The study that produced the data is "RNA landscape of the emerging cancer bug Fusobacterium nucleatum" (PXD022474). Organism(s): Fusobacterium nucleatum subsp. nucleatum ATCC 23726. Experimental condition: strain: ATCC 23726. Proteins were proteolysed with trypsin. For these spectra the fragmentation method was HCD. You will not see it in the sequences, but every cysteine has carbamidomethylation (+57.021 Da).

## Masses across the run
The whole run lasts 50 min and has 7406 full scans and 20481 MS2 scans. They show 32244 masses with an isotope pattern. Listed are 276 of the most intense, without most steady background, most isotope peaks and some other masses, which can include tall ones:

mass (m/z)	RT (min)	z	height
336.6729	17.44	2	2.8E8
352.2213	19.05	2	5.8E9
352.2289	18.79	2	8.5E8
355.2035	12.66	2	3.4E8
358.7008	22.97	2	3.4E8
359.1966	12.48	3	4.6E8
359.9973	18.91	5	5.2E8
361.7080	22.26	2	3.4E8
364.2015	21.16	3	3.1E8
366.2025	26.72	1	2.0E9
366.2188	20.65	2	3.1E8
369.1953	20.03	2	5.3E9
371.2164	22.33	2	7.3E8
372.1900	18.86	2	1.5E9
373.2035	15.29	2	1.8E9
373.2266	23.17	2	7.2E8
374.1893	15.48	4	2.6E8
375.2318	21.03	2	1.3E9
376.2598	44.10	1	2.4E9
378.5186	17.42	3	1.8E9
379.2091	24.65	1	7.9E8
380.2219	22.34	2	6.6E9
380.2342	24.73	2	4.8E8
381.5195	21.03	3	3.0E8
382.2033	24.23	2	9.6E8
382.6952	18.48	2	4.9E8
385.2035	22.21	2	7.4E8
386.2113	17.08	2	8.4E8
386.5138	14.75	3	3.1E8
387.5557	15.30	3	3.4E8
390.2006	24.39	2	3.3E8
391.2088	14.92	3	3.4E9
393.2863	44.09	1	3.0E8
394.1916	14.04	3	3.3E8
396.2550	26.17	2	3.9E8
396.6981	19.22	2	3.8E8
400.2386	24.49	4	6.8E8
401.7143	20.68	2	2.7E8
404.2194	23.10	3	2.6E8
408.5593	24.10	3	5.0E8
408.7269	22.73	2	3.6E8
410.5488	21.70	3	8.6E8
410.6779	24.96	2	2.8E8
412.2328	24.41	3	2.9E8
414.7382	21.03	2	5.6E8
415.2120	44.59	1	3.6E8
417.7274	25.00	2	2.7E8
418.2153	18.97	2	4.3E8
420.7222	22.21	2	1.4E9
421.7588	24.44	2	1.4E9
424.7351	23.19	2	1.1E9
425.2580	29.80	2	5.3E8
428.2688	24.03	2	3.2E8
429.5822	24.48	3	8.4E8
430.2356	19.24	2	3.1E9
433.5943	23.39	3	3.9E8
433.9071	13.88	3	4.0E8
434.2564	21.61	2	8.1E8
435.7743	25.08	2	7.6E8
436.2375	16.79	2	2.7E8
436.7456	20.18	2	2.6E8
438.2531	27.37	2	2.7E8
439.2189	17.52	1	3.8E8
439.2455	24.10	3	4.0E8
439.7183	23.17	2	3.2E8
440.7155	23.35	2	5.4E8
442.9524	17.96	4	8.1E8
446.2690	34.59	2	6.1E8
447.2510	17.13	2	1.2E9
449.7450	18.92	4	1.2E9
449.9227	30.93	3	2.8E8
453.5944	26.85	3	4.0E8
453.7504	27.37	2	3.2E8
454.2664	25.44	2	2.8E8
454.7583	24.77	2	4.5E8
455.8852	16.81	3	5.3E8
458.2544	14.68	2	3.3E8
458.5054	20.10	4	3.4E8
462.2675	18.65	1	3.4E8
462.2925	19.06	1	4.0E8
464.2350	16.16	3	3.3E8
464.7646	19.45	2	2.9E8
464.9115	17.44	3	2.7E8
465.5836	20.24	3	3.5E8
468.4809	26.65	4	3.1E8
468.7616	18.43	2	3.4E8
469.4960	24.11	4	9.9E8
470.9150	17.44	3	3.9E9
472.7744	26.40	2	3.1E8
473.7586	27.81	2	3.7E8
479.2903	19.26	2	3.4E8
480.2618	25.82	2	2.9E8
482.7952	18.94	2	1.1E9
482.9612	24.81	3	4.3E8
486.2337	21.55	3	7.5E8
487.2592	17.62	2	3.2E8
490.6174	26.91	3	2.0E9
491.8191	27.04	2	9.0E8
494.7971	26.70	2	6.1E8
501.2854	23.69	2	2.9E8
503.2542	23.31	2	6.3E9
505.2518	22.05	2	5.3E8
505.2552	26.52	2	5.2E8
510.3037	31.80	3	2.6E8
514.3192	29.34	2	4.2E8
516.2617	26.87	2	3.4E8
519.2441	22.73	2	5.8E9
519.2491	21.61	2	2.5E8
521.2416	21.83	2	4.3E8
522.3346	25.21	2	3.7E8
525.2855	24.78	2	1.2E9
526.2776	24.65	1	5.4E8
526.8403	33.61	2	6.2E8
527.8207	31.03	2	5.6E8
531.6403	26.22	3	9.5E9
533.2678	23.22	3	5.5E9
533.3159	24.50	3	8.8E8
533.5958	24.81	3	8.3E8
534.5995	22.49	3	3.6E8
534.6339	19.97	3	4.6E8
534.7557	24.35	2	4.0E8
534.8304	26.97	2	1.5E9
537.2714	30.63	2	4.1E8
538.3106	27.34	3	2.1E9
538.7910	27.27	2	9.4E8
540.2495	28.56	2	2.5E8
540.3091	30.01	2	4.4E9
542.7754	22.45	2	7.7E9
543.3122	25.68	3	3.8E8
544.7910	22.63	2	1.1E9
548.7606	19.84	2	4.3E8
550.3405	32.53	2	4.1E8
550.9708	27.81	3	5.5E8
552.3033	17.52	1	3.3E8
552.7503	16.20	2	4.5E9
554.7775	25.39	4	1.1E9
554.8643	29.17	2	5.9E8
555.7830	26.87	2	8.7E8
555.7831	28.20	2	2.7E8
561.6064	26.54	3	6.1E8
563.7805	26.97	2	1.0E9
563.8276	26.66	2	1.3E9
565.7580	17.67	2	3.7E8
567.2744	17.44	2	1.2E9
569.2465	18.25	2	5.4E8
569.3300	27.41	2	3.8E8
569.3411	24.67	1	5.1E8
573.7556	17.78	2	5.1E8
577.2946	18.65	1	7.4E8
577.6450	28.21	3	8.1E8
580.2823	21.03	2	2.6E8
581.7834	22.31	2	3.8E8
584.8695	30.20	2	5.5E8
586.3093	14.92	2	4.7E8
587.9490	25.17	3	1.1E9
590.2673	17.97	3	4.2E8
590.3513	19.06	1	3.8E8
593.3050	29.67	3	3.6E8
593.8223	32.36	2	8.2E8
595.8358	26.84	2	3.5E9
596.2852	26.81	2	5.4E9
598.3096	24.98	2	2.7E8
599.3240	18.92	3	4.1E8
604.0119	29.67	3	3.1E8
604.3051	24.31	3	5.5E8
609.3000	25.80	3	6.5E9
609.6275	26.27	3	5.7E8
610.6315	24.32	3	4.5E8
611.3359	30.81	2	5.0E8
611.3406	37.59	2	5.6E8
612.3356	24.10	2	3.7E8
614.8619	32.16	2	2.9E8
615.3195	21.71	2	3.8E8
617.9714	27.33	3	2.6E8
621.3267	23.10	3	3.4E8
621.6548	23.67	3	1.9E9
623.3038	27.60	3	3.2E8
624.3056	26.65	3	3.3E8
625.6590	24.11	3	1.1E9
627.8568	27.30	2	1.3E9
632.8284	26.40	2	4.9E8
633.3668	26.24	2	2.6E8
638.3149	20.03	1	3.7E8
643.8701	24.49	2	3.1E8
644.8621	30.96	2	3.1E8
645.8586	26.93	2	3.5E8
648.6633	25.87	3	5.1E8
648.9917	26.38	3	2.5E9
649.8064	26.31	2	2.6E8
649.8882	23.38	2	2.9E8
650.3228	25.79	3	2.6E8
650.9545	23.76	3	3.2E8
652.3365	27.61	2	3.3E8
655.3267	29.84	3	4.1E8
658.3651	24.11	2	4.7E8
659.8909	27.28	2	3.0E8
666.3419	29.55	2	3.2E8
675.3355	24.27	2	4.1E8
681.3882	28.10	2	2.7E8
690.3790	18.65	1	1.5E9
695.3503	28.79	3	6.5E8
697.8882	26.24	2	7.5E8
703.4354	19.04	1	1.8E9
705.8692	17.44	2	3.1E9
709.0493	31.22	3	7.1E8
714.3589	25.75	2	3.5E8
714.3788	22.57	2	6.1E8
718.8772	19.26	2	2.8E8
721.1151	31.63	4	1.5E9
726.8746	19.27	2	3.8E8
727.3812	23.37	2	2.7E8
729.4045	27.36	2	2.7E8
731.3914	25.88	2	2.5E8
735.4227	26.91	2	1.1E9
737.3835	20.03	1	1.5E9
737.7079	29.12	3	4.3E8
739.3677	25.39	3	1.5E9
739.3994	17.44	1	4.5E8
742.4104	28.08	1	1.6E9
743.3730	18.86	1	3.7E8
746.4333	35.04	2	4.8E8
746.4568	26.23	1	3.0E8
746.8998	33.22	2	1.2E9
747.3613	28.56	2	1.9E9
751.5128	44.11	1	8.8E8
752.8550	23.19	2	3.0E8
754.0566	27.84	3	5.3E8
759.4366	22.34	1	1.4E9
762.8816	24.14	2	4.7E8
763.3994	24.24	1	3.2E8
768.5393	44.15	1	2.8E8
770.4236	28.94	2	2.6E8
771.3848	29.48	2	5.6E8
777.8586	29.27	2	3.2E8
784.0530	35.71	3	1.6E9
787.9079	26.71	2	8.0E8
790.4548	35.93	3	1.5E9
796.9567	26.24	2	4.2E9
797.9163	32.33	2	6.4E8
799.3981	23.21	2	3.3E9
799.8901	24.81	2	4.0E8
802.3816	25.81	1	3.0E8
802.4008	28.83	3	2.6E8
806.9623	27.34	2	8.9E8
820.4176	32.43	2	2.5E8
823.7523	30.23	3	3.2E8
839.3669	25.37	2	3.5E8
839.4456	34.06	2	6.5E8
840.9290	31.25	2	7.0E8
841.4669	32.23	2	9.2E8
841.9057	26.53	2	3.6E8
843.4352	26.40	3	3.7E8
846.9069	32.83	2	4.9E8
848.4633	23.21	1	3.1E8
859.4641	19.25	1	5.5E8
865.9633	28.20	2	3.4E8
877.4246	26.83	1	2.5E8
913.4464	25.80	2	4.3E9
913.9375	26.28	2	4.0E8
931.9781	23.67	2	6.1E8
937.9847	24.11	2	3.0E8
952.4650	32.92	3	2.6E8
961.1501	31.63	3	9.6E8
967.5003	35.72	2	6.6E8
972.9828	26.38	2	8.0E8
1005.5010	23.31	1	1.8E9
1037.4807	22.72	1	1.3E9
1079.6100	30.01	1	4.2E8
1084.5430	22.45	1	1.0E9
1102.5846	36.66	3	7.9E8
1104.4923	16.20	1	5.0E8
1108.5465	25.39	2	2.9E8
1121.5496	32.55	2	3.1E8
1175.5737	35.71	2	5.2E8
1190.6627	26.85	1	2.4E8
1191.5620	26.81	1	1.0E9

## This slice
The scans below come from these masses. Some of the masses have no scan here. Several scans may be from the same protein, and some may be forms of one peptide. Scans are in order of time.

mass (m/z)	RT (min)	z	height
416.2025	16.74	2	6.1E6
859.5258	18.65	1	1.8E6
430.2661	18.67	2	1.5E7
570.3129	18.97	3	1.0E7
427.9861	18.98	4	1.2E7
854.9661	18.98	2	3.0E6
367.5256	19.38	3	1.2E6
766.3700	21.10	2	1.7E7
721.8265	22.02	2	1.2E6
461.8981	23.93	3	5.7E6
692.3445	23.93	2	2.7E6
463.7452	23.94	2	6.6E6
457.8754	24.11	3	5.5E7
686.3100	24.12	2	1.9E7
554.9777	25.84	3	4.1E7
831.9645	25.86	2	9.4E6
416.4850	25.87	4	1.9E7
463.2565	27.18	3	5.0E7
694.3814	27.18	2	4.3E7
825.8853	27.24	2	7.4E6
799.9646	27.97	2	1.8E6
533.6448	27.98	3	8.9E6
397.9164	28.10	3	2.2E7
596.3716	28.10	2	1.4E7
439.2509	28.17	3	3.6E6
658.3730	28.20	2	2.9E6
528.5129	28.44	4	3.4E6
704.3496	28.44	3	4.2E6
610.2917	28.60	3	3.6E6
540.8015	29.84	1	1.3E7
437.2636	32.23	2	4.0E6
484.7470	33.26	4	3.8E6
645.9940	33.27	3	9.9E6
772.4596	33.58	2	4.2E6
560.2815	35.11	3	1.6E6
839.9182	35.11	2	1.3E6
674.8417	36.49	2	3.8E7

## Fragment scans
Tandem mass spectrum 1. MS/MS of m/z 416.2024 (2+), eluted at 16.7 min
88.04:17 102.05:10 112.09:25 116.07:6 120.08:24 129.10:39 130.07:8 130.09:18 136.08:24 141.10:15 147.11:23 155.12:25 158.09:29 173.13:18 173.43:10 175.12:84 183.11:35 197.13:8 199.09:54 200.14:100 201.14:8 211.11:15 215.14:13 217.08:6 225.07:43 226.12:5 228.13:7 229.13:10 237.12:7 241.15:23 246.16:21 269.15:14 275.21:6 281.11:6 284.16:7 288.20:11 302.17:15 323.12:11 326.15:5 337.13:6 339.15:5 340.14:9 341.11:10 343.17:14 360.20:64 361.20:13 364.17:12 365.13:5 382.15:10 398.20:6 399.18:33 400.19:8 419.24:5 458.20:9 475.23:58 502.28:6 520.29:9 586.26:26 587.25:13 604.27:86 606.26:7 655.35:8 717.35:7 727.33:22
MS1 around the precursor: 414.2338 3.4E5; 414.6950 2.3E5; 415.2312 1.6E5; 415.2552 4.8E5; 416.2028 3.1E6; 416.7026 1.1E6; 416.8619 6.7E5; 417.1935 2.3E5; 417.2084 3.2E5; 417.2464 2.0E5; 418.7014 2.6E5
Best match: NLEDNAR
Confidence: 0.99
Source protein: Efflux transporter, RND family, MFP subunit (HMPREF0397_1343, D5RDQ8)
Interpreted peaks:
- 200.14: a2
- 604.27: y5
- 175.12: y1
- 360.20: y3
- 475.23: y4
- 158.09: y1-NH3
- 112.09: immonium R-NH3
- 246.16: y2
- 88.04: immonium D
- 211.11: b2-NH3
- 343.17: y3-NH3
- 587.25: y5-NH3
- 229.13: y2-NH3
- 102.05: immonium E
- 458.20: y4-NH3
- 228.13: b2
- 717.35: y6

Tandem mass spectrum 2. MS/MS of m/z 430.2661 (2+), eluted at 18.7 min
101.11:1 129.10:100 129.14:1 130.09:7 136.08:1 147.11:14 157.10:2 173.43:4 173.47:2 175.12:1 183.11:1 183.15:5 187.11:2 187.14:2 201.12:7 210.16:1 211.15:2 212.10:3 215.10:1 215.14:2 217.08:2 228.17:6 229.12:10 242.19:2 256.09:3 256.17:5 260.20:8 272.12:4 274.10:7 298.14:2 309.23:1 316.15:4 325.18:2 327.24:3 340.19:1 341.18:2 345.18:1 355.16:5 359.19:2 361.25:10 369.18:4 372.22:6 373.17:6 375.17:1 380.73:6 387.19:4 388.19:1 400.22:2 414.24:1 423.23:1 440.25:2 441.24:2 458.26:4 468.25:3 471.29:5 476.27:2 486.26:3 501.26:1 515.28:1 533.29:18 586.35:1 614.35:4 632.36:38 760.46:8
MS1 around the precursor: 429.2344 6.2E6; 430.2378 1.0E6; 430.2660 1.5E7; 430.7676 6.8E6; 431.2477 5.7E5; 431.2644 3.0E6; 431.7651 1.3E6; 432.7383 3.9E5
Best match: VKVGDTLK
Confidence: 0.99
Source protein: Transcription termination/antitermination protein NusA (nusA, D5RDJ3)
Interpreted peaks:
- 129.10: y1-H2O
- 632.36: y6
- 533.29: y5
- 147.11: y1
- 361.25: y3
- 260.20: y2
- 760.46: y7
- 274.10: internal GDT
- 130.09: y1-NH3
- 373.17: internal VGDT
- 228.17: b2
- 380.73: y7 2+
- 372.22: y7-NH3 2+
- 272.12: internal VGD
- 458.26: y4-H2O
- 614.35: y6-H2O
- 387.19: internal GDTL
- 256.09: internal GDT-H2O
- 327.24: b3
- 211.15: b2-NH3
- 400.22: internal KVGD
- 242.19: y2-H2O
- 476.27: y4
- 515.28: y5-H2O
- 101.11: immonium K
- 210.16: b2-H2O
- 309.23: b3-H2O

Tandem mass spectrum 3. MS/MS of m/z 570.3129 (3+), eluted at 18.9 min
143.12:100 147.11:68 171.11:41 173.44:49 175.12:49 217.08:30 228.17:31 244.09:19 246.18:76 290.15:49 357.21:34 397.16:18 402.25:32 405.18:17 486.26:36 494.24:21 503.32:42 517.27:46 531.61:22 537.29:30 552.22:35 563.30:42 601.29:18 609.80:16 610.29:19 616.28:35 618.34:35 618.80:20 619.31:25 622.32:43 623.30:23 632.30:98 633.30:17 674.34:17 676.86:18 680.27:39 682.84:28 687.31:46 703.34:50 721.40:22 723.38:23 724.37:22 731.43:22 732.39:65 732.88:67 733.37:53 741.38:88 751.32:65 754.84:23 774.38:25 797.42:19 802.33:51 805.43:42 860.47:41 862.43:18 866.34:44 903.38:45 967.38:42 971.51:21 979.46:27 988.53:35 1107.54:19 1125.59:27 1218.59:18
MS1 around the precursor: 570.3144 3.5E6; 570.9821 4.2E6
Best match: VKENLHQEIDKEVK
Confidence: 0.99
Source protein: Ion-translocating oxidoreductase complex subunit B (rnfB, D5RF75)
Interpreted peaks:
- 741.38: y12 2+
- 246.18: y2
- 147.11: y1
- 732.88: y12-NH3 2+
- 732.39: b12 2+
- 805.43: y13 2+
- 563.30: y9 2+
- 503.32: y4
- 860.47: y7
- 486.26: y8-NH3 2+
- 988.53: y8
- 618.34: y5
- 357.21: b3
- 228.17: b2
- 537.29: b9-H2O 2+
- 1125.59: y9
- 723.38: b12-H2O 2+
- 731.43: y6
- 721.40: b6
- 971.51: y8-NH3
- 676.86: y11 2+

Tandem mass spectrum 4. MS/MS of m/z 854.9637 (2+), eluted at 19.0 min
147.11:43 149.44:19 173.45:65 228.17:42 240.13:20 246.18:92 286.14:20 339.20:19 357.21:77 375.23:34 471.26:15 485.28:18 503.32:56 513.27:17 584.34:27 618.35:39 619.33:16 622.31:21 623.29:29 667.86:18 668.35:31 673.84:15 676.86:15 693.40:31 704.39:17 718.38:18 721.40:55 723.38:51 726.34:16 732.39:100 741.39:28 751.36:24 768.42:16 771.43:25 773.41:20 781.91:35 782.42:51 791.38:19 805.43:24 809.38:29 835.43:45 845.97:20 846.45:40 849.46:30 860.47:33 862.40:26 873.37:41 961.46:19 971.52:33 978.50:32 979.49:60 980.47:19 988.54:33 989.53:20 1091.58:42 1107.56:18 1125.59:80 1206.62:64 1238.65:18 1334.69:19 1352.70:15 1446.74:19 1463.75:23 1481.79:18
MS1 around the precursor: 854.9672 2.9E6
The same neutral mass as scan 3, at another charge and at about the same time. The peaks in common include scan 3's y4, y5, y7, y8, y9, y11 2+, y12 2+ and y13 2+.
Best match: VKENLHQEIDKEVK
Confidence: 0.99
Source protein: Ion-translocating oxidoreductase complex subunit B (rnfB, D5RF75)
Interpreted peaks:
- 732.39: b12 2+
- 246.18: y2
- 1125.59: y9
- 357.21: b3
- 1206.62: b10
- 503.32: y4
- 721.40: b6
- 782.42: b13 2+ M+1
- 723.38: b12-H2O 2+
- 147.11: y1
- 1091.58: b9
- 228.17: b2
- 846.45: precursor-NH3 2+
- 618.35: y5
- 781.91: b13 2+
- 375.23: y3
- 971.52: y8-NH3
- 860.47: y7
- 988.54: y8
- 978.50: b8
- 668.35: y11-NH3 2+
- 849.46: b7
- 741.39: y12 2+
- 584.34: b5
- 805.43: y13 2+
- 1463.75: b12
- 845.97: precursor-H2O 2+
- 773.41: b13-NH3 2+
- 339.20: b3-H2O
- 1446.74: b12-NH3
- 1334.69: b11
- 961.46: b8-NH3
- 1481.79: y12
- 667.86: b11 2+
- 704.39: b6-NH3
- 471.26: b4
- 676.86: y11 2+
- 1352.70: y11

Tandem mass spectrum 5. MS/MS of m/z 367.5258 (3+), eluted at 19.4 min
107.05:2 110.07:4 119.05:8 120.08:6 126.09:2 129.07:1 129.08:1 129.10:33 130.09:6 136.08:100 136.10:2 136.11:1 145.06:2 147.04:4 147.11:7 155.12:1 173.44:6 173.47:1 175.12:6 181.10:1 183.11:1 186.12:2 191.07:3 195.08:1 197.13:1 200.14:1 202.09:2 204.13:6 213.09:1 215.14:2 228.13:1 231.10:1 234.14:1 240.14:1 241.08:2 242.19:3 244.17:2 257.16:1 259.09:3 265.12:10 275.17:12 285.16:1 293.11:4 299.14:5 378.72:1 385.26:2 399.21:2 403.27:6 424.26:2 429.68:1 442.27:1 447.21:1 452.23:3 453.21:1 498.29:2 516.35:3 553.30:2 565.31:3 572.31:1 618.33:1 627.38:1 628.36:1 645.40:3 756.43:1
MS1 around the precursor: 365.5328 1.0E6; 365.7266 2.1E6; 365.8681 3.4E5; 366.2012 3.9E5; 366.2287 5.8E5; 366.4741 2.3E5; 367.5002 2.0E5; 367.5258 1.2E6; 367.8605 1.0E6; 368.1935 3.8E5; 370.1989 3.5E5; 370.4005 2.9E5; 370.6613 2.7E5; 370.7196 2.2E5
Best match: YYEEIKAGK
Confidence: 0.98
Source protein: Ion-translocating oxidoreductase complex subunit B (rnfB, D5RF75)
Interpreted peaks:
- 136.08: immonium Y
- 129.10: y1-H2O
- 275.17: y3
- 265.12: internal YE-CO
- 147.11: y1
- 204.13: y2
- 403.27: y4
- 130.09: y1-NH3
- 299.14: a2
- 293.11: internal YE
- 259.09: internal EE
- 516.35: y5
- 242.19: internal IK
- 645.40: y6
- 385.26: y4-H2O
- 186.12: y2-H2O
- 241.08: internal EE-H2O
- 627.38: y6-H2O
- 231.10: internal EE-CO
- 378.72: y7-H2O 2+
- 442.27: internal EIKA
- 200.14: internal KA
- 756.43: y7-H2O
- 129.07: internal AG
- 257.16: y3-H2O

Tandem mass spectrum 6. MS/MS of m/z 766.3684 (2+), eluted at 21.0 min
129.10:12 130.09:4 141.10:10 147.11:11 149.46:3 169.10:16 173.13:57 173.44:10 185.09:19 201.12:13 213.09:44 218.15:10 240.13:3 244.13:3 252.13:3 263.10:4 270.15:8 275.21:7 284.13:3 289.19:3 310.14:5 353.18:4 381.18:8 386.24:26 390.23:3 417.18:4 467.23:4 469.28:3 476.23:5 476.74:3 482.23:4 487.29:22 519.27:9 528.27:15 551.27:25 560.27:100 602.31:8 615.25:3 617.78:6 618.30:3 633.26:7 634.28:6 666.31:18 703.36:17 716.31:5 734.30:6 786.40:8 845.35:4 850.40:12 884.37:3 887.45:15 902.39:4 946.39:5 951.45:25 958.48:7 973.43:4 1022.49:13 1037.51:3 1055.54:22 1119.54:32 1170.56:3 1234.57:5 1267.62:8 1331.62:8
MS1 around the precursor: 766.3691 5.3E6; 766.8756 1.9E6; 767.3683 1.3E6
Best match: TVPDPATM(ox)TDTPAAK
Confidence: 0.99
Source protein: Ion-translocating oxidoreductase complex subunit B (rnfB, D5RF75)
Interpreted peaks:
- 560.27: y11 2+
- 173.13: a2
- 213.09: internal PD
- 1119.54: y11
- 386.24: y4
- 551.27: y11-H2O 2+
- 951.45: y9
- 487.29: y5
- 1055.54: y11-CH4SO
- 185.09: internal PD-CO
- 666.31: y13 2+
- 703.36: y7
- 169.10: internal PA
- 528.27: y11-CH4SO 2+
- 887.45: y9-CH4SO
- 201.12: b2
- 1022.49: y10
- 129.10: y1-H2O
- 850.40: y8
- 147.11: y1
- 218.15: y2
- 141.10: internal PA-CO
- 602.31: y6
- 381.18: internal PDPA
- 1267.62: y13-CH4SO
- 786.40: y8-CH4SO
- 270.15: internal PAT
- 1331.62: y13
- 633.26: internal PATM(ox)TD
- 958.48: y10-CH4SO
- 617.78: y12 2+
- 476.23: y9 2+
- 310.14: internal PDP
- 1234.57: y12
- 130.09: y1-NH3
- 467.23: y9-H2O 2+
- 482.23: internal PDPAT
- 417.18: internal PATM(ox)
- 1170.56: y12-CH4SO
- 289.19: y3
- 252.13: internal PAT-H2O
- 240.13: internal PAA
- 469.28: y5-H2O

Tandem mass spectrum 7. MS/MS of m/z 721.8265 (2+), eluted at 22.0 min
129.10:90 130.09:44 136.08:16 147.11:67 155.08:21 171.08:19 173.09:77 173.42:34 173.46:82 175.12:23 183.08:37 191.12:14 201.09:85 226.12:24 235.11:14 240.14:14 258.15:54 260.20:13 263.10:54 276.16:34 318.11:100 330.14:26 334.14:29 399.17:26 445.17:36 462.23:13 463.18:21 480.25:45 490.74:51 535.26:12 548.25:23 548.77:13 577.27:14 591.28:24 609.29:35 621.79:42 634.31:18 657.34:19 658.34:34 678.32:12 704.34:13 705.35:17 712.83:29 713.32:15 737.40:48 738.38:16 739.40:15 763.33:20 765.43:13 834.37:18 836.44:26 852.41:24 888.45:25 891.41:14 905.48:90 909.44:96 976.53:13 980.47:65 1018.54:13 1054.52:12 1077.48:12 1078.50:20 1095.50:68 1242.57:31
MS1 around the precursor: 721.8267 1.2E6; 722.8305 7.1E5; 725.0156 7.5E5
Best match: EAFDAGDKEGFEK
Confidence: 0.99
Source protein: Ion-translocating oxidoreductase complex subunit B (rnfB, D5RF75)
Interpreted peaks:
- 909.44: y8
- 129.10: y1-H2O
- 201.09: b2
- 173.09: a2
- 1095.50: y10
- 147.11: y1
- 980.47: y9
- 263.10: internal FD
- 258.15: y2-H2O
- 490.74: y9 2+
- 737.40: y6
- 480.25: y4
- 130.09: y1-NH3
- 621.79: y11 2+
- 183.08: b2-H2O
- 445.17: b4-H2O
- 609.29: y5
- 276.16: y2
- 1242.57: y11
- 712.83: precursor-H2O 2+
- 334.14: internal AFD
- 330.14: b3-H2O
- 591.28: y5-H2O
- 852.41: y7
- 548.25: y10 2+
- 463.18: b4
- 834.37: b8
- 713.32: precursor-NH3 2+
- 891.41: y8-H2O
- 235.11: internal FD-CO
- 1077.48: y10-H2O

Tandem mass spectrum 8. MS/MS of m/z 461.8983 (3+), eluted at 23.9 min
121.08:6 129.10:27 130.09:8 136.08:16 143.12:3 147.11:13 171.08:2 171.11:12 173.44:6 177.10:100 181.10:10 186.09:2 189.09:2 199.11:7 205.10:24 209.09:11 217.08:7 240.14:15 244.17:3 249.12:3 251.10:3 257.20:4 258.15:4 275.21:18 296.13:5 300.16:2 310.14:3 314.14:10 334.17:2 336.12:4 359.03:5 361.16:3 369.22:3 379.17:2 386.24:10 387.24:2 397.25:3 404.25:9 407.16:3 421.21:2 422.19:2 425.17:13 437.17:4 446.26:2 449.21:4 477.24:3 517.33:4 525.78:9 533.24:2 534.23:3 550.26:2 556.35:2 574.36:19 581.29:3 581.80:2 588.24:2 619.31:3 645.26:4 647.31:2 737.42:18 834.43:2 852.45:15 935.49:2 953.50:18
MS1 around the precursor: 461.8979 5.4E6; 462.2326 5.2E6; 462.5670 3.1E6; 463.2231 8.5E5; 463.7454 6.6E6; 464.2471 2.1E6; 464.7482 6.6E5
Best match: GFEPTDYGIEKK
Confidence: 0.99
Source protein: 3-oxoacyl-[acyl-carrier-protein] synthase 2 (fabF, D5RC74)
Interpreted peaks:
- 177.10: a2
- 129.10: y1-H2O
- 205.10: b2
- 574.36: y5
- 737.42: y6
- 953.50: y8
- 275.21: y2
- 136.08: immonium Y
- 240.14: internal EK-H2O
- 852.45: y7
- 147.11: y1
- 171.11: internal GI
- 314.14: internal PTD
- 181.10: internal PT-H2O
- 386.24: y3-H2O
- 404.25: y3
- 525.78: y9 2+
- 130.09: y1-NH3
- 217.08: internal TD
- 199.11: internal PT
- 296.13: internal PTD-H2O
- 258.15: internal EK
- 336.12: internal DYG
- 449.21: internal DYGI
- 437.17: internal TDYG
- 257.20: y2-H2O
- 369.22: y6 2+
- 534.23: internal PTDYG
- 581.29: y10-H2O 2+
- 143.12: internal GI-CO
- 935.49: y8-H2O
- 300.16: internal GIE
- 189.09: internal TD-CO
- 556.35: y5-H2O
- 647.31: internal PTDYGI
- 834.43: y7-H2O

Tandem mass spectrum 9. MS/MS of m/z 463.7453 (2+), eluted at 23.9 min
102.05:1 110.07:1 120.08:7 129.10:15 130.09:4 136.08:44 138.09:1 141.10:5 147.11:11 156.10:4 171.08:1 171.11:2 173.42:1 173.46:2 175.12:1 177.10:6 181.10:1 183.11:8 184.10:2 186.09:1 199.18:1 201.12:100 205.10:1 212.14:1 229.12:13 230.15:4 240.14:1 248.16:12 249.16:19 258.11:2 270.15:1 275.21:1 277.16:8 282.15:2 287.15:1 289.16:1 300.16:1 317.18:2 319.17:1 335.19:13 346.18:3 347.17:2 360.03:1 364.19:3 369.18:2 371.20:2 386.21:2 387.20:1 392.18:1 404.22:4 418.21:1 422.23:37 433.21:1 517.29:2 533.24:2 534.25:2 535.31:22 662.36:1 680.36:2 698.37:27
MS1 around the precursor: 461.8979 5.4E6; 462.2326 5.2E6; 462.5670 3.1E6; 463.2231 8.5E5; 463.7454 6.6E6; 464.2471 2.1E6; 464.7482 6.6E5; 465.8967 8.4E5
Best match: DLYISSTK
Confidence: 0.99
Source protein: 3-oxoacyl-[acyl-carrier-protein] synthase 2 (fabF, D5RC74)
Interpreted peaks:
- 201.12: a2
- 136.08: immonium Y
- 422.23: y4
- 698.37: y6
- 535.31: y5
- 249.16: internal LY-CO
- 129.10: y1-H2O
- 229.12: b2
- 335.19: y3
- 248.16: y2
- 147.11: y1
- 277.16: internal LY
- 404.22: y4-H2O
- 130.09: y1-NH3
- 230.15: y2-H2O
- 364.19: a3
- 517.29: y5-H2O
- 317.18: y3-H2O
- 680.36: y6-H2O
- 392.18: b3

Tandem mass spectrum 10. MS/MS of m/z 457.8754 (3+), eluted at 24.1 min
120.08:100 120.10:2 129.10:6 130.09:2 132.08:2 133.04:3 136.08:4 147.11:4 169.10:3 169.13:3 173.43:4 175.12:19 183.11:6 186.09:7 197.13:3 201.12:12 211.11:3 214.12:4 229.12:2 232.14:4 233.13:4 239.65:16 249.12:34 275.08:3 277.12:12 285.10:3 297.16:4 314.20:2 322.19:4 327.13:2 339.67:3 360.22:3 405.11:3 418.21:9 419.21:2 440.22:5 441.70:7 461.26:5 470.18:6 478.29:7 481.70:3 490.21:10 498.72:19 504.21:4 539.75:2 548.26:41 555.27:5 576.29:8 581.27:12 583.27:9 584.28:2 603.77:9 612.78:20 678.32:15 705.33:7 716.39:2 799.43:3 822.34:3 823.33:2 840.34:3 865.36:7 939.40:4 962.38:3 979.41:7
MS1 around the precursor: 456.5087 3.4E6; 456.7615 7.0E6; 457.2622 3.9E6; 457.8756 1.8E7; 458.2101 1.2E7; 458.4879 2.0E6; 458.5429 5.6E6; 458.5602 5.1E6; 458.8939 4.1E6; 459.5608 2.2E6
Best match: FEVNCEDFRR
Confidence: 0.99
Source protein: Transcription termination/antitermination protein NusA (nusA, D5RDJ3)
Interpreted peaks:
- 120.08: immonium F
- 548.26: y8 2+
- 249.12: a2
- 612.78: y9 2+
- 175.12: y1
- 498.72: y7 2+
- 239.65: y3 2+
- 277.12: b2
- 201.12: internal EV-CO
- 490.21: y7-NH3 2+
- 603.77: y9-H2O 2+
- 576.29: y4-NH3
- 441.70: y6 2+
- 979.41: y7-NH3
- 478.29: y3
- 865.36: y6-NH3
- 705.33: y5-NH3
- 461.26: y3-NH3
- 214.12: internal VN
- 297.16: y4 2+
- 275.08: internal NC
- 405.11: internal CED
- 211.11: internal EV-H2O
- 133.04: immonium C(cam)
- 539.75: y8-NH3 2+
- 314.20: y2-NH3
- 419.21: internal DFR
- 229.12: internal EV

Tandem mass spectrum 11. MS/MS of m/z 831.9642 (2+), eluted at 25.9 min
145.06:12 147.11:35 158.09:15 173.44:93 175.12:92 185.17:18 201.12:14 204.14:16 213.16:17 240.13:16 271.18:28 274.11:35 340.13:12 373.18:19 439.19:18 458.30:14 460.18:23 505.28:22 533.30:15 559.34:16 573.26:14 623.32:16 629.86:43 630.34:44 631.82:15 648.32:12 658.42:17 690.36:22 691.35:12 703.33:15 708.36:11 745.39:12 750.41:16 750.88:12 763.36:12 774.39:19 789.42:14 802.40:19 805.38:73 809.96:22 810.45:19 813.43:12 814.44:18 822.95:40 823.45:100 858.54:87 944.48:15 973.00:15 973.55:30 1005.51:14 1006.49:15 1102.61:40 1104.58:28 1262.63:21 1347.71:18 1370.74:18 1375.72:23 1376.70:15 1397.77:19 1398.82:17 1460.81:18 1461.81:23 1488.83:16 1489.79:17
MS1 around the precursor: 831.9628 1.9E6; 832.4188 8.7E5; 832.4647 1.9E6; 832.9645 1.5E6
Best match: FKEREDSIVTGIIR
Confidence: 0.99
Source protein: Transcription termination/antitermination protein NusA (nusA, D5RDJ3)
Interpreted peaks:
- 823.45: precursor-NH3 2+
- 175.12: y1
- 858.54: y8
- 805.38: b6
- 629.86: y11 2+
- 1102.61: y10
- 822.95: precursor-H2O 2+
- 973.55: y9
- 271.18: y2-NH3
- 1104.58: b9
- 1375.72: b12
- 1461.81: a13 M+1
- 690.36: b5
- 1262.63: b11
- 1460.81: a13
- 1370.74: y12-NH3
- 185.17: internal IV-CO
- 213.16: internal IV
- 658.42: y6
- 1488.83: b13
- 623.32: b11-NH3 2+
- 158.09: y1-NH3
- 631.82: b11 2+
- 1005.51: b8
- 201.12: internal SI

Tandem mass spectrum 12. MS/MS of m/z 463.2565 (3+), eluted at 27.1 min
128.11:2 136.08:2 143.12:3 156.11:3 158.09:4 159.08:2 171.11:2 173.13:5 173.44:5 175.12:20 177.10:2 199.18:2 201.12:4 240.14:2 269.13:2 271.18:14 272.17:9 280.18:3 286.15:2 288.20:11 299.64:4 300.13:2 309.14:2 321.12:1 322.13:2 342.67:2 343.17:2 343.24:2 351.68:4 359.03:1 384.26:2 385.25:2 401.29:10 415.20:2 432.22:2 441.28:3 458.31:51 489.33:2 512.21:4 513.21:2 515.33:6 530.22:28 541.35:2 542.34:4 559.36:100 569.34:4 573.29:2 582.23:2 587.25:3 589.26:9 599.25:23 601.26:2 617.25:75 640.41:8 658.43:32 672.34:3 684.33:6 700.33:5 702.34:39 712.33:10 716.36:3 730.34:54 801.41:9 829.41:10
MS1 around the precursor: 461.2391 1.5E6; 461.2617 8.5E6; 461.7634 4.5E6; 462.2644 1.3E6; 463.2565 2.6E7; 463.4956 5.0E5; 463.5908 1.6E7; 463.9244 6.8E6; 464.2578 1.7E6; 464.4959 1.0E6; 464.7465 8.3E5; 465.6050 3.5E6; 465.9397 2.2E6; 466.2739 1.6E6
Compared with scan 11, the neutral mass is about 275.17 Da lighter. The peaks in common include that scan's y1 and y6. Shifted by that mass: that scan's b5 to 415.20 (b3 here), b6 to 530.22 (b4 here), b8 to 730.34 (b6 here), b9 to 829.41 (b7 here).
Best match: EREDSIVTGIIR
Confidence: 0.99
Source protein: Transcription termination/antitermination protein NusA (nusA, D5RDJ3)
Interpreted peaks:
- 559.36: y5
- 617.25: b5
- 730.34: b6
- 458.31: y4
- 702.34: a6
- 658.43: y6
- 530.22: b4
- 599.25: b5-H2O
- 175.12: y1
- 271.18: y2-NH3
- 288.20: y2
- 829.41: b7
- 712.33: b6-H2O
- 401.29: y3
- 589.26: a5
- 801.41: a7
- 640.41: y6-H2O
- 173.13: internal SI-CO
- 201.12: internal SI
- 542.34: y5-NH3
- 512.21: b4-H2O
- 158.09: y1-NH3
- 280.18: y5 2+
- 143.12: internal GI-CO
- 441.28: y4-NH3
- 269.13: b2-NH3
- 159.08: internal TG
- 541.35: y5-H2O
- 385.25: internal TGII
- 171.11: internal GI
- 309.14: b5 2+
- 384.26: y3-NH3
- 415.20: b3

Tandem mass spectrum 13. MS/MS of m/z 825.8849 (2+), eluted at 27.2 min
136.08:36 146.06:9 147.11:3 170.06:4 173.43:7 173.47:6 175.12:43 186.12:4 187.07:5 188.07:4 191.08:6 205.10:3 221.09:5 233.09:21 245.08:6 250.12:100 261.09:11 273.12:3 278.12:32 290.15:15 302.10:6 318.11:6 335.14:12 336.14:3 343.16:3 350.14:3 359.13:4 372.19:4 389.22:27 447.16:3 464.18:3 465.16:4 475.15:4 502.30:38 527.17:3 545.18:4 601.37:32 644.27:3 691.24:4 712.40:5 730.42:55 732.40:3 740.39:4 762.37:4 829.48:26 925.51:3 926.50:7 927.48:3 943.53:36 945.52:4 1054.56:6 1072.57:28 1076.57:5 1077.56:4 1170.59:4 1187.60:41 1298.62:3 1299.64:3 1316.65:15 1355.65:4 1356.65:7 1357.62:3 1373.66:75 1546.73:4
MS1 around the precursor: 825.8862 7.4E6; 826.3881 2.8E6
Best match: NYGEDENVEVIVDR
Confidence: 0.99
Source protein: Transcription termination/antitermination protein NusA (nusA, D5RDJ3)
Interpreted peaks:
- 250.12: a2
- 1373.66: y12
- 730.42: y6
- 175.12: y1
- 1187.60: y10
- 502.30: y4
- 136.08: immonium Y
- 943.53: y8
- 278.12: b2
- 601.37: y5
- 1072.57: y9
- 389.22: y3
- 829.48: y7
- 1316.65: y11
- 290.15: y2
- 335.14: b3
- 261.09: b2-NH3
- 1356.65: y12-NH3
- 926.50: y8-NH3
- 318.11: b3-NH3
- 245.08: internal ED
- 1054.56: y9-H2O
- 302.10: internal GED
- 221.09: internal YG
- 712.40: y6-H2O
- 187.07: internal GE
- 465.16: internal YGED
- 372.19: y3-NH3
- 1355.65: y12-H2O
- 359.13: internal DEN
- 273.12: y2-NH3
- 350.14: internal YGE
- 447.16: b4-NH3
- 1298.62: y11-H2O
- 464.18: b4
- 343.16: internal ENV

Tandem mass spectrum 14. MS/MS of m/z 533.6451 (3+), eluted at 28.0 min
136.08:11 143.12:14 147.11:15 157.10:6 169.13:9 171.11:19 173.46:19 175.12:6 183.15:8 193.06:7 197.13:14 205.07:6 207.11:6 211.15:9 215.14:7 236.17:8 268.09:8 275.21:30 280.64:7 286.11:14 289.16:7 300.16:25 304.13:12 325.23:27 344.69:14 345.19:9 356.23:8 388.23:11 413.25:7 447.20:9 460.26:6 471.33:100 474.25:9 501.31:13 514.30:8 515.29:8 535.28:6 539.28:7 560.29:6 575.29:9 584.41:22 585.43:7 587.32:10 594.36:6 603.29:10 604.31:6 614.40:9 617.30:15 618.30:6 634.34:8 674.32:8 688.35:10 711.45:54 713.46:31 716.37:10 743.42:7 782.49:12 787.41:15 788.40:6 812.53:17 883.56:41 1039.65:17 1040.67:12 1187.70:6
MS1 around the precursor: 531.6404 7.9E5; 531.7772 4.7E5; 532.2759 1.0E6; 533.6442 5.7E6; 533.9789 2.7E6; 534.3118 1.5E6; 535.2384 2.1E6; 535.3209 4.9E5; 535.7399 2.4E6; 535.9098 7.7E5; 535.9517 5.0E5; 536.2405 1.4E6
Best match: IGEIM(ox)GVAVEIPVKK
Confidence: 0.99
Source protein: Ion-translocating oxidoreductase complex subunit B (rnfB, D5RF75)
Interpreted peaks:
- 471.33: y4
- 883.56: y8
- 713.46: y6
- 275.21: y2
- 325.23: internal PVK
- 300.16: b3
- 584.41: y5
- 171.11: b2
- 1039.65: y10
- 812.53: y7
- 147.11: y1
- 787.41: b8
- 617.30: b6
- 197.13: internal PV
- 143.12: a2
- 304.13: internal M(ox)GV
- 716.37: b7
- 169.13: internal PV-CO
- 447.20: internal GEIM(ox)
- 211.15: internal IP
- 236.17: y4 2+
- 413.25: b4
- 743.42: y14 2+
- 157.10: internal GV
- 205.07: internal M(ox)G

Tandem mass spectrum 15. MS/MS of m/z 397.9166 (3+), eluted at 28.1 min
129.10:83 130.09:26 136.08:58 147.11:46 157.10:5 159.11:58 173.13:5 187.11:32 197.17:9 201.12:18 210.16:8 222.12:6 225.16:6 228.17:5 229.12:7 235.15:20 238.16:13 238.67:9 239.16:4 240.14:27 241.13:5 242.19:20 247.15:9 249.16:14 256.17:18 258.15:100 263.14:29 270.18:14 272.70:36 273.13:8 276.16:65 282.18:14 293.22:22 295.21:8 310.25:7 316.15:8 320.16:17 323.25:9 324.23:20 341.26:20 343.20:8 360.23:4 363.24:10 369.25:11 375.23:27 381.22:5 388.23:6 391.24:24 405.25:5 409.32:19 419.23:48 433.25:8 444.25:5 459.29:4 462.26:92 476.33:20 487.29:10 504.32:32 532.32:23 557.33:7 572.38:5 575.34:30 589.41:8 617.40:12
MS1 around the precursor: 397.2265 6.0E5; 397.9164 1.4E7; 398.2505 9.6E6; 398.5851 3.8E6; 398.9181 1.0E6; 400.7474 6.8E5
Best match: IKVYILSVEK
Confidence: 0.99
Source protein: Transcription termination/antitermination protein NusA (nusA, D5RDJ3)
Interpreted peaks:
- 258.15: y2-H2O
- 462.26: y4
- 129.10: y1-H2O
- 276.16: y2
- 136.08: immonium Y
- 159.11: internal SV-CO
- 147.11: y1
- 187.11: internal SV
- 504.32: b4
- 575.34: y5
- 263.14: internal VY
- 375.23: y3
- 130.09: y1-NH3
- 391.24: internal KVY
- 476.33: a4
- 235.15: internal VY-CO
- 242.19: b2
- 341.26: b3
- 324.23: b3-NH3
- 201.12: internal LS
- 617.40: b5
- 487.29: b4-NH3
- 323.25: b3-H2O
- 589.41: a5
- 316.15: internal SVE
- 229.12: internal VE
- 557.33: y5-H2O
- 225.16: b2-NH3
- 444.25: y4-H2O
- 173.13: internal LS-CO
- 228.17: internal KV

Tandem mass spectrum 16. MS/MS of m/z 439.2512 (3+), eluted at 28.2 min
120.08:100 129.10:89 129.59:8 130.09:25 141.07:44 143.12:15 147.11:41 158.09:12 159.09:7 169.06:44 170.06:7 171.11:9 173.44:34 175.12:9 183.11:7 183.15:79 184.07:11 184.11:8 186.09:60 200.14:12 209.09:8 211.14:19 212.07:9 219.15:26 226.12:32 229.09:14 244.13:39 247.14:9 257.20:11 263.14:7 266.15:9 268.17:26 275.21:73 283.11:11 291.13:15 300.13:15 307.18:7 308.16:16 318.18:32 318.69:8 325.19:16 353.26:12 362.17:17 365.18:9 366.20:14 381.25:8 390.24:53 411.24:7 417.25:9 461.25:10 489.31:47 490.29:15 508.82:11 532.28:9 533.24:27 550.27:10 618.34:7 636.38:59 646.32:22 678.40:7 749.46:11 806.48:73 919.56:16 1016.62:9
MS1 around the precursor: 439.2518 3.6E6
Best match: ANNPIGIFVDKK
Confidence: 0.99
Source protein: Efflux transporter, RND family, MFP subunit (HMPREF0397_1343, D5RDQ8)
Interpreted peaks:
- 120.08: immonium F
- 129.10: y1-H2O
- 183.15: internal PI-CO
- 275.21: y2
- 806.48: y7
- 186.09: b2
- 636.38: y5
- 390.24: y3
- 489.31: y4
- 169.06: b2-NH3
- 147.11: y1
- 244.13: internal DK
- 318.18: internal GIF
- 219.15: internal FV-CO
- 268.17: internal PIG
- 130.09: y1-NH3
- 211.14: internal PI
- 362.17: internal FVD
- 919.56: y8
- 325.19: internal NPI
- 300.13: b3
- 143.12: internal IG-CO
- 229.09: internal NN
- 158.09: a2
- 508.82: y9 2+
- 257.20: y2-H2O
- 283.11: b3-NH3
- 749.46: y6
- 550.27: b6-NH3
- 171.11: internal IG
- 247.14: internal FV
- 1016.62: y9
- 417.25: internal GIFV
- 318.69: y5 2+
- 381.25: internal PIGI
- 129.59: y2-NH3 2+

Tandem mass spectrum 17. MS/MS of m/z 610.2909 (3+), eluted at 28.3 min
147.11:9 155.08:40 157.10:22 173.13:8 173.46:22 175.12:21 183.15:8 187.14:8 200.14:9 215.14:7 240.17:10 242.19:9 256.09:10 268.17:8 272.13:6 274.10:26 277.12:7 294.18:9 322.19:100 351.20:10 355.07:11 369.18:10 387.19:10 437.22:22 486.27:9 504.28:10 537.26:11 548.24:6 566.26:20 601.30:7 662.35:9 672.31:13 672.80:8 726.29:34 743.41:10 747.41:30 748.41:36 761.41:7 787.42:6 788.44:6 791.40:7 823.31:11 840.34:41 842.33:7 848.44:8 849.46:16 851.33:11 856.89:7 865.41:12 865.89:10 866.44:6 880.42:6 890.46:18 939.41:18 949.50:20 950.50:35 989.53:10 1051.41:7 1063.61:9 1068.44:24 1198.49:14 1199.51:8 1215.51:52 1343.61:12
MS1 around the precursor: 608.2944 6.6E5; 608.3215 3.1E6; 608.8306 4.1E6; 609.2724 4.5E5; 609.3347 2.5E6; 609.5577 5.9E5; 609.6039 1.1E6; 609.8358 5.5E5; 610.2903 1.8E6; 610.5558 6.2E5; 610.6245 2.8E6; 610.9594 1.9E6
Best match: VGDTLKFEVNCEDFR
Confidence: 0.99
Source protein: Transcription termination/antitermination protein NusA (nusA, D5RDJ3)
Interpreted peaks:
- 322.19: y2
- 1215.51: y9
- 840.34: y6
- 726.29: y5
- 274.10: internal GDT
- 1068.44: y8
- 437.22: y3
- 157.10: b2
- 175.12: y1
- 566.26: y4
- 890.46: b8
- 939.41: y7
- 1198.49: y9-NH3
- 672.31: y10 2+
- 865.41: y14 2+
- 1343.61: y10
- 823.31: y6-NH3
- 387.19: internal GDTL
- 256.09: internal GDT-H2O
- 989.53: b9
- 743.41: b7-H2O
- 242.19: internal LK
- 486.27: b9-H2O 2+
- 187.14: internal TL-CO
- 215.14: internal TL
- 761.41: b7
- 277.12: internal FE
- 856.89: y14-NH3 2+
- 1051.41: y8-NH3
- 548.24: y4-H2O
- 272.13: b3

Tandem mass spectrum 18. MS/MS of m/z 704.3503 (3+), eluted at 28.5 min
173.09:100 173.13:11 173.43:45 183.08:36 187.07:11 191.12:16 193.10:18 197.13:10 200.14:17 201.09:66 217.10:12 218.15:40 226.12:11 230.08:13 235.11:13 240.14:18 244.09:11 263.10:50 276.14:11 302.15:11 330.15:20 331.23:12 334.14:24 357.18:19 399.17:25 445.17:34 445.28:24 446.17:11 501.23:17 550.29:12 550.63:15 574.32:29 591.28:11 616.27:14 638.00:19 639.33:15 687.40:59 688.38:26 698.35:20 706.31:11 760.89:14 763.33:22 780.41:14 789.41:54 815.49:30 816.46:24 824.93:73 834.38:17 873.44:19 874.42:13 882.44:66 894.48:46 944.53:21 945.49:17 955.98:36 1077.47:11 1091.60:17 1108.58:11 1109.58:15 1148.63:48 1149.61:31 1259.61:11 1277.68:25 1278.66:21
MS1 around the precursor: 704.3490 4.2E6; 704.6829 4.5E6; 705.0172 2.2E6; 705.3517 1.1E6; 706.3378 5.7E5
Relative to scan 7, the neutral mass is about 668.39 Da heavier. The peaks in common include that scan's b2 and b8. Shifted by that mass, divided by the ion's charge: that scan's y1 to 815.49 (y7 here), y2 to 944.53 (y8 here), y4 to 1148.63 (y10 here), y5 to 1277.68 (y11 here), y9 2+ to 824.93 (y15 2+ here).
Best match: EAFDAGDKEGFEKLENLAK
Confidence: 0.99
Source protein: Ion-translocating oxidoreductase complex subunit B (rnfB, D5RF75)
Interpreted peaks:
- 173.09: a2
- 824.93: y15 2+
- 201.09: b2
- 882.44: y16 2+
- 687.40: y6
- 789.41: y14 2+
- 263.10: internal FD
- 1148.63: y10
- 218.15: y2
- 183.08: b2-H2O
- 955.98: y17 2+
- 445.17: b4-H2O
- 815.49: y7
- 574.32: y5
- 1277.68: y11
- 334.14: internal AFD
- 445.28: y4
- 944.53: y8
- 698.35: precursor-H2O 3+
- 330.15: b3-H2O
- 357.18: internal LEN
- 873.44: y16-H2O 2+
- 834.38: b8
- 1091.60: y9
- 200.14: y2-H2O
- 639.33: y11 2+
- 760.89: y13 2+
- 780.41: y14-H2O 2+
- 235.11: internal FD-CO
- 331.23: y3
- 187.07: internal DA

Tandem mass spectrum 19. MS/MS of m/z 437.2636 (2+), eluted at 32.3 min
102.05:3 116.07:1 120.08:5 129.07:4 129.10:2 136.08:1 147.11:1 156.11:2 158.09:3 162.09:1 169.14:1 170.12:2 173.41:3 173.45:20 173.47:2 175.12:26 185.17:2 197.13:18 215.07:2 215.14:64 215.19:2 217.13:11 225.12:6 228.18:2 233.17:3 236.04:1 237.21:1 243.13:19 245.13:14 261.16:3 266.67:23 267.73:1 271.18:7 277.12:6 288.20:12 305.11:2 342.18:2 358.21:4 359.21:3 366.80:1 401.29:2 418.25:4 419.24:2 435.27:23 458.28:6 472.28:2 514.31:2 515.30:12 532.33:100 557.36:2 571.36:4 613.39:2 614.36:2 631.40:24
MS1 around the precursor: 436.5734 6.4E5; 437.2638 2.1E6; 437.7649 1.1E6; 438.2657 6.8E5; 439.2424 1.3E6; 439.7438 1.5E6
Best match: EIVPFLR
Confidence: 0.95
Source protein: Metal-dependent carboxypeptidase (taq, D5RE17)
Interpreted peaks:
- 532.33: y4
- 215.14: a2
- 175.12: y1
- 631.40: y5
- 266.67: y4 2+
- 435.27: y3
- 243.13: b2
- 197.13: internal VP
- 245.13: internal PF
- 288.20: y2
- 515.30: y4-NH3
- 217.13: internal PF-CO
- 271.18: y2-NH3
- 225.12: b2-H2O
- 120.08: immonium F
- 358.21: internal PFL
- 418.25: y3-NH3
- 158.09: y1-NH3
- 102.05: a1
- 261.16: internal FL
- 233.17: internal FL-CO
- 614.36: y5-NH3
- 169.14: internal VP-CO

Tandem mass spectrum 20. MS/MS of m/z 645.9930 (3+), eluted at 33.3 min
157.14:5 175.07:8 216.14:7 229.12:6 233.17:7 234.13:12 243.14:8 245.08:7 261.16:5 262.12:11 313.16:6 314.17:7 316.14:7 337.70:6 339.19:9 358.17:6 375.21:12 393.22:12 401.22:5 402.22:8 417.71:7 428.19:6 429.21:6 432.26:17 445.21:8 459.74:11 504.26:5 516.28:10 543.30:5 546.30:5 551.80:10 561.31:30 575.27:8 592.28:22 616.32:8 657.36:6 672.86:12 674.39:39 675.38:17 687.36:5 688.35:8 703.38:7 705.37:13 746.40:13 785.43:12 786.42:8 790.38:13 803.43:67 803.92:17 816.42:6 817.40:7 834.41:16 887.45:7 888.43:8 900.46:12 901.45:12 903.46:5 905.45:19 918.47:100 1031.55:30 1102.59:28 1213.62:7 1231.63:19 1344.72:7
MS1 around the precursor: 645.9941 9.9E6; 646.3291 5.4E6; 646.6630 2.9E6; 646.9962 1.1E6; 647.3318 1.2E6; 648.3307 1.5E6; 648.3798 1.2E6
Best match: DSKNFLEALDELEREK
Confidence: 0.99
Source protein: Transcription termination/antitermination protein NusA (nusA, D5RDJ3)
Interpreted peaks:
- 918.47: y7
- 803.43: y6
- 674.39: y5
- 1031.55: y8
- 561.31: y4
- 1102.59: y9
- 592.28: b5
- 905.45: b8
- 1231.63: y10
- 432.26: y3
- 834.41: b7
- 746.40: y12 2+
- 705.37: b6
- 901.45: y7-NH3
- 785.43: y6-H2O
- 375.21: internal NFL
- 393.22: y6-H2O 2+
- 672.86: y11 2+
- 900.46: y7-H2O
- 234.13: internal NF-CO
- 262.12: internal NF
- 459.74: y7 2+
- 516.28: y8 2+
- 551.80: y9 2+
- 445.21: b4
- 786.42: y6-NH3
- 616.32: y10 2+
- 888.43: b8-NH3
- 175.07: a2
- 688.35: b12 2+
- 243.14: internal LE
- 402.22: y6 2+
- 417.71: b7 2+
- 216.14: internal SK
- 245.08: internal DE
- 233.17: internal FL-CO
- 314.17: internal LEA
- 1344.72: y11
- 887.45: b8-H2O
- 1213.62: y10-H2O
- 313.16: b3-H2O
- 337.70: y5 2+
- 428.19: b4-NH3
- 229.12: internal LD
- 687.36: b6-H2O
- 261.16: internal FL
- 543.30: y4-H2O

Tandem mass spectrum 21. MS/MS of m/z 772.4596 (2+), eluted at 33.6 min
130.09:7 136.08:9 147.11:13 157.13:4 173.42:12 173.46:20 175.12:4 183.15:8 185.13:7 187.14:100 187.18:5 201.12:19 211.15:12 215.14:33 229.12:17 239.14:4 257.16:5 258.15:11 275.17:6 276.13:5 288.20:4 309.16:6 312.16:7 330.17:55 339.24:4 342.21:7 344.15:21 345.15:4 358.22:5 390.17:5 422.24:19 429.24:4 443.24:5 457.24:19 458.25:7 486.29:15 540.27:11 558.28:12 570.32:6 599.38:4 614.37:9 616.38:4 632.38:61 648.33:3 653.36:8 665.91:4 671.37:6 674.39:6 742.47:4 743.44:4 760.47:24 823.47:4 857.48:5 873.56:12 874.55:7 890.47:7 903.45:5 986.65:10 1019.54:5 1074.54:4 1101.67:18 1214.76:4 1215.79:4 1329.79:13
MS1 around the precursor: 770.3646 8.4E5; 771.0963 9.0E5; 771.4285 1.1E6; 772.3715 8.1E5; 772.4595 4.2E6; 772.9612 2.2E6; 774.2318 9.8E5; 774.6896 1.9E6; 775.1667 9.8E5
Best match: TIDIDLIKPIFQK
Confidence: 0.99
Source protein: UPF0597 protein FN1147 (FN1147, Q8REF9)
Interpreted peaks:
- 187.14: a2
- 632.38: y5
- 330.17: b3
- 215.14: b2
- 760.47: y6
- 344.15: internal DID
- 422.24: y3
- 201.12: internal ID-CO
- 457.24: internal IDID
- 1101.67: y9
- 229.12: internal ID
- 1329.79: y11
- 147.11: y1
- 558.28: b5
- 873.56: y7
- 211.15: internal PI
- 258.15: y2-NH3
- 540.27: b5-H2O
- 986.65: y8
- 183.15: internal PI-CO
- 653.36: b6-H2O
- 130.09: y1-NH3
- 312.16: b3-H2O
- 275.17: y2
- 671.37: b6
- 443.24: b4
- 358.22: internal PIF
- 257.16: y2-H2O
- 339.24: internal IKP
- 1214.76: y10
- 599.38: y10-NH3 2+
- 743.44: y6-NH3

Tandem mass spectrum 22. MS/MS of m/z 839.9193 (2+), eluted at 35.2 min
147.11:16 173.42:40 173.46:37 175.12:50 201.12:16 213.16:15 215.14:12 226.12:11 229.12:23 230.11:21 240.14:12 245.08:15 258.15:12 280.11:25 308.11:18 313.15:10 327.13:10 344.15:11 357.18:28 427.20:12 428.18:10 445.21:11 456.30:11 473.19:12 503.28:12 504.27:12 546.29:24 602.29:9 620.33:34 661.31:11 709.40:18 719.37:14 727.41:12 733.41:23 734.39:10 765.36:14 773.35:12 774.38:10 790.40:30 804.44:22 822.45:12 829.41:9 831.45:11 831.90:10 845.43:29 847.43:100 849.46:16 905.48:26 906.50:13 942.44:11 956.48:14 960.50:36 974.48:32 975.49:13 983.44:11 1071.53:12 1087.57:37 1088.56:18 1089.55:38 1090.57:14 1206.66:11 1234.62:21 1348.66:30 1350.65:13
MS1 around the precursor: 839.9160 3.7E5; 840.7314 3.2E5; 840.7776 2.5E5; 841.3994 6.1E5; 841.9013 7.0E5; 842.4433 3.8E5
Relative to scan 20, the neutral mass is about 257.13 Da lighter. Shared peaks include scan 20's b4. Shifted by that mass: scan 20's y6 to 546.29 (y4 here), y10 to 974.48 (y8 here), y11 to 1087.57 (y9 here).
Best match: DSKNFLEALDELER
Confidence: 0.99
Source protein: Transcription termination/antitermination protein NusA (nusA, D5RDJ3)
Interpreted peaks:
- 175.12: y1
- 1087.57: y9
- 974.48: y8
- 1348.66: y11
- 845.43: y7
- 546.29: y4
- 1234.62: y10
- 956.48: y8-H2O
- 427.20: b4-H2O
- 445.21: b4
- 661.31: y5
- 313.15: b3-H2O
- 428.18: b4-NH3

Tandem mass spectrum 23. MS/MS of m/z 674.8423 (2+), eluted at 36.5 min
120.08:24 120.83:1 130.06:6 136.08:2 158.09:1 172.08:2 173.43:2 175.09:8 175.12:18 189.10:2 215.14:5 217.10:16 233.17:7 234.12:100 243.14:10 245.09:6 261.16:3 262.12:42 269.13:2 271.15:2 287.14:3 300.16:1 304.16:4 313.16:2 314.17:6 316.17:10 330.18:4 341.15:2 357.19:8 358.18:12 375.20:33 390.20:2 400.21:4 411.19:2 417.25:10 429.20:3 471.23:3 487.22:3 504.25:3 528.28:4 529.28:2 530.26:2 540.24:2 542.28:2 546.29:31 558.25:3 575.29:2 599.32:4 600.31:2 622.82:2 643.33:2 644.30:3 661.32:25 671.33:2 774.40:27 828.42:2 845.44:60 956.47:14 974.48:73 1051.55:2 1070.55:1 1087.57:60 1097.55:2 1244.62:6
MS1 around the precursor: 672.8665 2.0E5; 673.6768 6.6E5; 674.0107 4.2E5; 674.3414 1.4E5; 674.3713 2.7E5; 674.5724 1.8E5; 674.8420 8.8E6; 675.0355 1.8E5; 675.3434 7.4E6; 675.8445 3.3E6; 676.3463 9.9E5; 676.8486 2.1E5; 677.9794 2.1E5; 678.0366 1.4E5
Compared with scan 22, this peptide measures about 330.15 Da lighter. Shared peaks include scan 22's y1, y4, y5, y7, y8 and y9.
Best match: NFLEALDELER
Confidence: 0.99
Source protein: Transcription termination/antitermination protein NusA (nusA, D5RDJ3)
Interpreted peaks:
- 234.12: a2
- 974.48: y8
- 845.44: y7
- 1087.57: y9
- 262.12: b2
- 375.20: b3
- 546.29: y4
- 774.40: y6
- 661.32: y5
- 120.08: immonium F
- 175.12: y1
- 956.47: y8-H2O
- 358.18: b3-NH3
- 417.25: y3
- 243.14: internal LE
- 357.19: b3-H2O
- 233.17: internal FL-CO
- 314.17: internal LEA
- 215.14: internal LE-CO
- 304.16: y2
- 528.28: y4-H2O
- 261.16: internal FL
- 429.20: internal EALD
- 487.22: b4-NH3
- 504.25: b4
- 287.14: y2-NH3
- 575.29: b5
- 390.20: internal FLE
- 828.42: y7-NH3
- 158.09: y1-NH3
- 300.16: internal ALD
- 1070.55: y9-NH3

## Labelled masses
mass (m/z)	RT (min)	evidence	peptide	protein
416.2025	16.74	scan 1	NLEDNAR	Efflux transporter, RND family, MFP subunit (D5RDQ8)
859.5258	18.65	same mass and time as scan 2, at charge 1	VKVGDTLK	nusA
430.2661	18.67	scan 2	VKVGDTLK	nusA
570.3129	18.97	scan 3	VKENLHQEIDKEVK	rnfB
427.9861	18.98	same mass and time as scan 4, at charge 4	VKENLHQEIDKEVK	rnfB
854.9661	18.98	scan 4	VKENLHQEIDKEVK	rnfB
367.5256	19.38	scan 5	YYEEIKAGK	rnfB
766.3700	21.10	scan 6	TVPDPATM(ox)TDTPAAK	rnfB
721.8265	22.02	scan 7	EAFDAGDKEGFEK	rnfB
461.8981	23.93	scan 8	GFEPTDYGIEKK	fabF
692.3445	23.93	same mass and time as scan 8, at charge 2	GFEPTDYGIEKK	fabF
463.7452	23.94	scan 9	DLYISSTK	fabF
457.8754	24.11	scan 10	FEVNCEDFRR	nusA
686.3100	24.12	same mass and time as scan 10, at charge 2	FEVNCEDFRR	nusA
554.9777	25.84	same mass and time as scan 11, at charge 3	FKEREDSIVTGIIR	nusA
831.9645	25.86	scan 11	FKEREDSIVTGIIR	nusA
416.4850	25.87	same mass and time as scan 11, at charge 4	FKEREDSIVTGIIR	nusA
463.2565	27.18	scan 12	EREDSIVTGIIR	nusA
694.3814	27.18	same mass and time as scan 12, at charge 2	EREDSIVTGIIR	nusA
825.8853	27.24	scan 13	NYGEDENVEVIVDR	nusA
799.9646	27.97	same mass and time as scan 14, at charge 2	IGEIM(ox)GVAVEIPVKK	rnfB
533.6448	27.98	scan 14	IGEIM(ox)GVAVEIPVKK	rnfB
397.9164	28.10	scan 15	IKVYILSVEK	nusA
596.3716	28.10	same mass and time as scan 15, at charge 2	IKVYILSVEK	nusA
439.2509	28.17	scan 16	ANNPIGIFVDKK	Efflux transporter, RND family, MFP subunit (D5RDQ8)
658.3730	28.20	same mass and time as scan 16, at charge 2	ANNPIGIFVDKK	Efflux transporter, RND family, MFP subunit (D5RDQ8)
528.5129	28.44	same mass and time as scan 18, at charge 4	EAFDAGDKEGFEKLENLAK	rnfB
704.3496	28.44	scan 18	EAFDAGDKEGFEKLENLAK	rnfB
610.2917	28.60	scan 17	VGDTLKFEVNCEDFR	nusA
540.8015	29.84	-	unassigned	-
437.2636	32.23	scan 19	EIVPFLR	taq
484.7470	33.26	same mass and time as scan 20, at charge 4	DSKNFLEALDELEREK	nusA
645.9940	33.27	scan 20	DSKNFLEALDELEREK	nusA
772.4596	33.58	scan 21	TIDIDLIKPIFQK	FN1147
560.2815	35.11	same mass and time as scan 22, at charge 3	DSKNFLEALDELER	nusA
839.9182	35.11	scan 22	DSKNFLEALDELER	nusA
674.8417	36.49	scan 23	NFLEALDELER	nusA

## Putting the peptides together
- Scans 1 and 16: 2 peptides of Efflux transporter, RND family, MFP subunit (HMPREF0397_1343, D5RDQ8). These scans cover residues 62-73 and 141-147 of its 380 residues.
- Scans 2, 10, 11, 12, 13, 15, 17, 20, 22 and 23: 10 peptides of Transcription termination/antitermination protein NusA (nusA, D5RDJ3). These scans cover residues 5-20, 42-55, 93-110, 136-149 and 185-194 of its 357 residues.
- Scans 3, 4, 5, 6, 7, 14 and 18: 6 peptides of Ion-translocating oxidoreductase complex subunit B (rnfB, D5RF75). These scans cover residues 85-99, 139-157, 167-175, 325-339 and 372-385 of its 385 residues.
- Scans 8 and 9: 2 peptides of 3-oxoacyl-[acyl-carrier-protein] synthase 2 (fabF, D5RC74). These scans cover residues 54-65 and 328-335 of its 413 residues.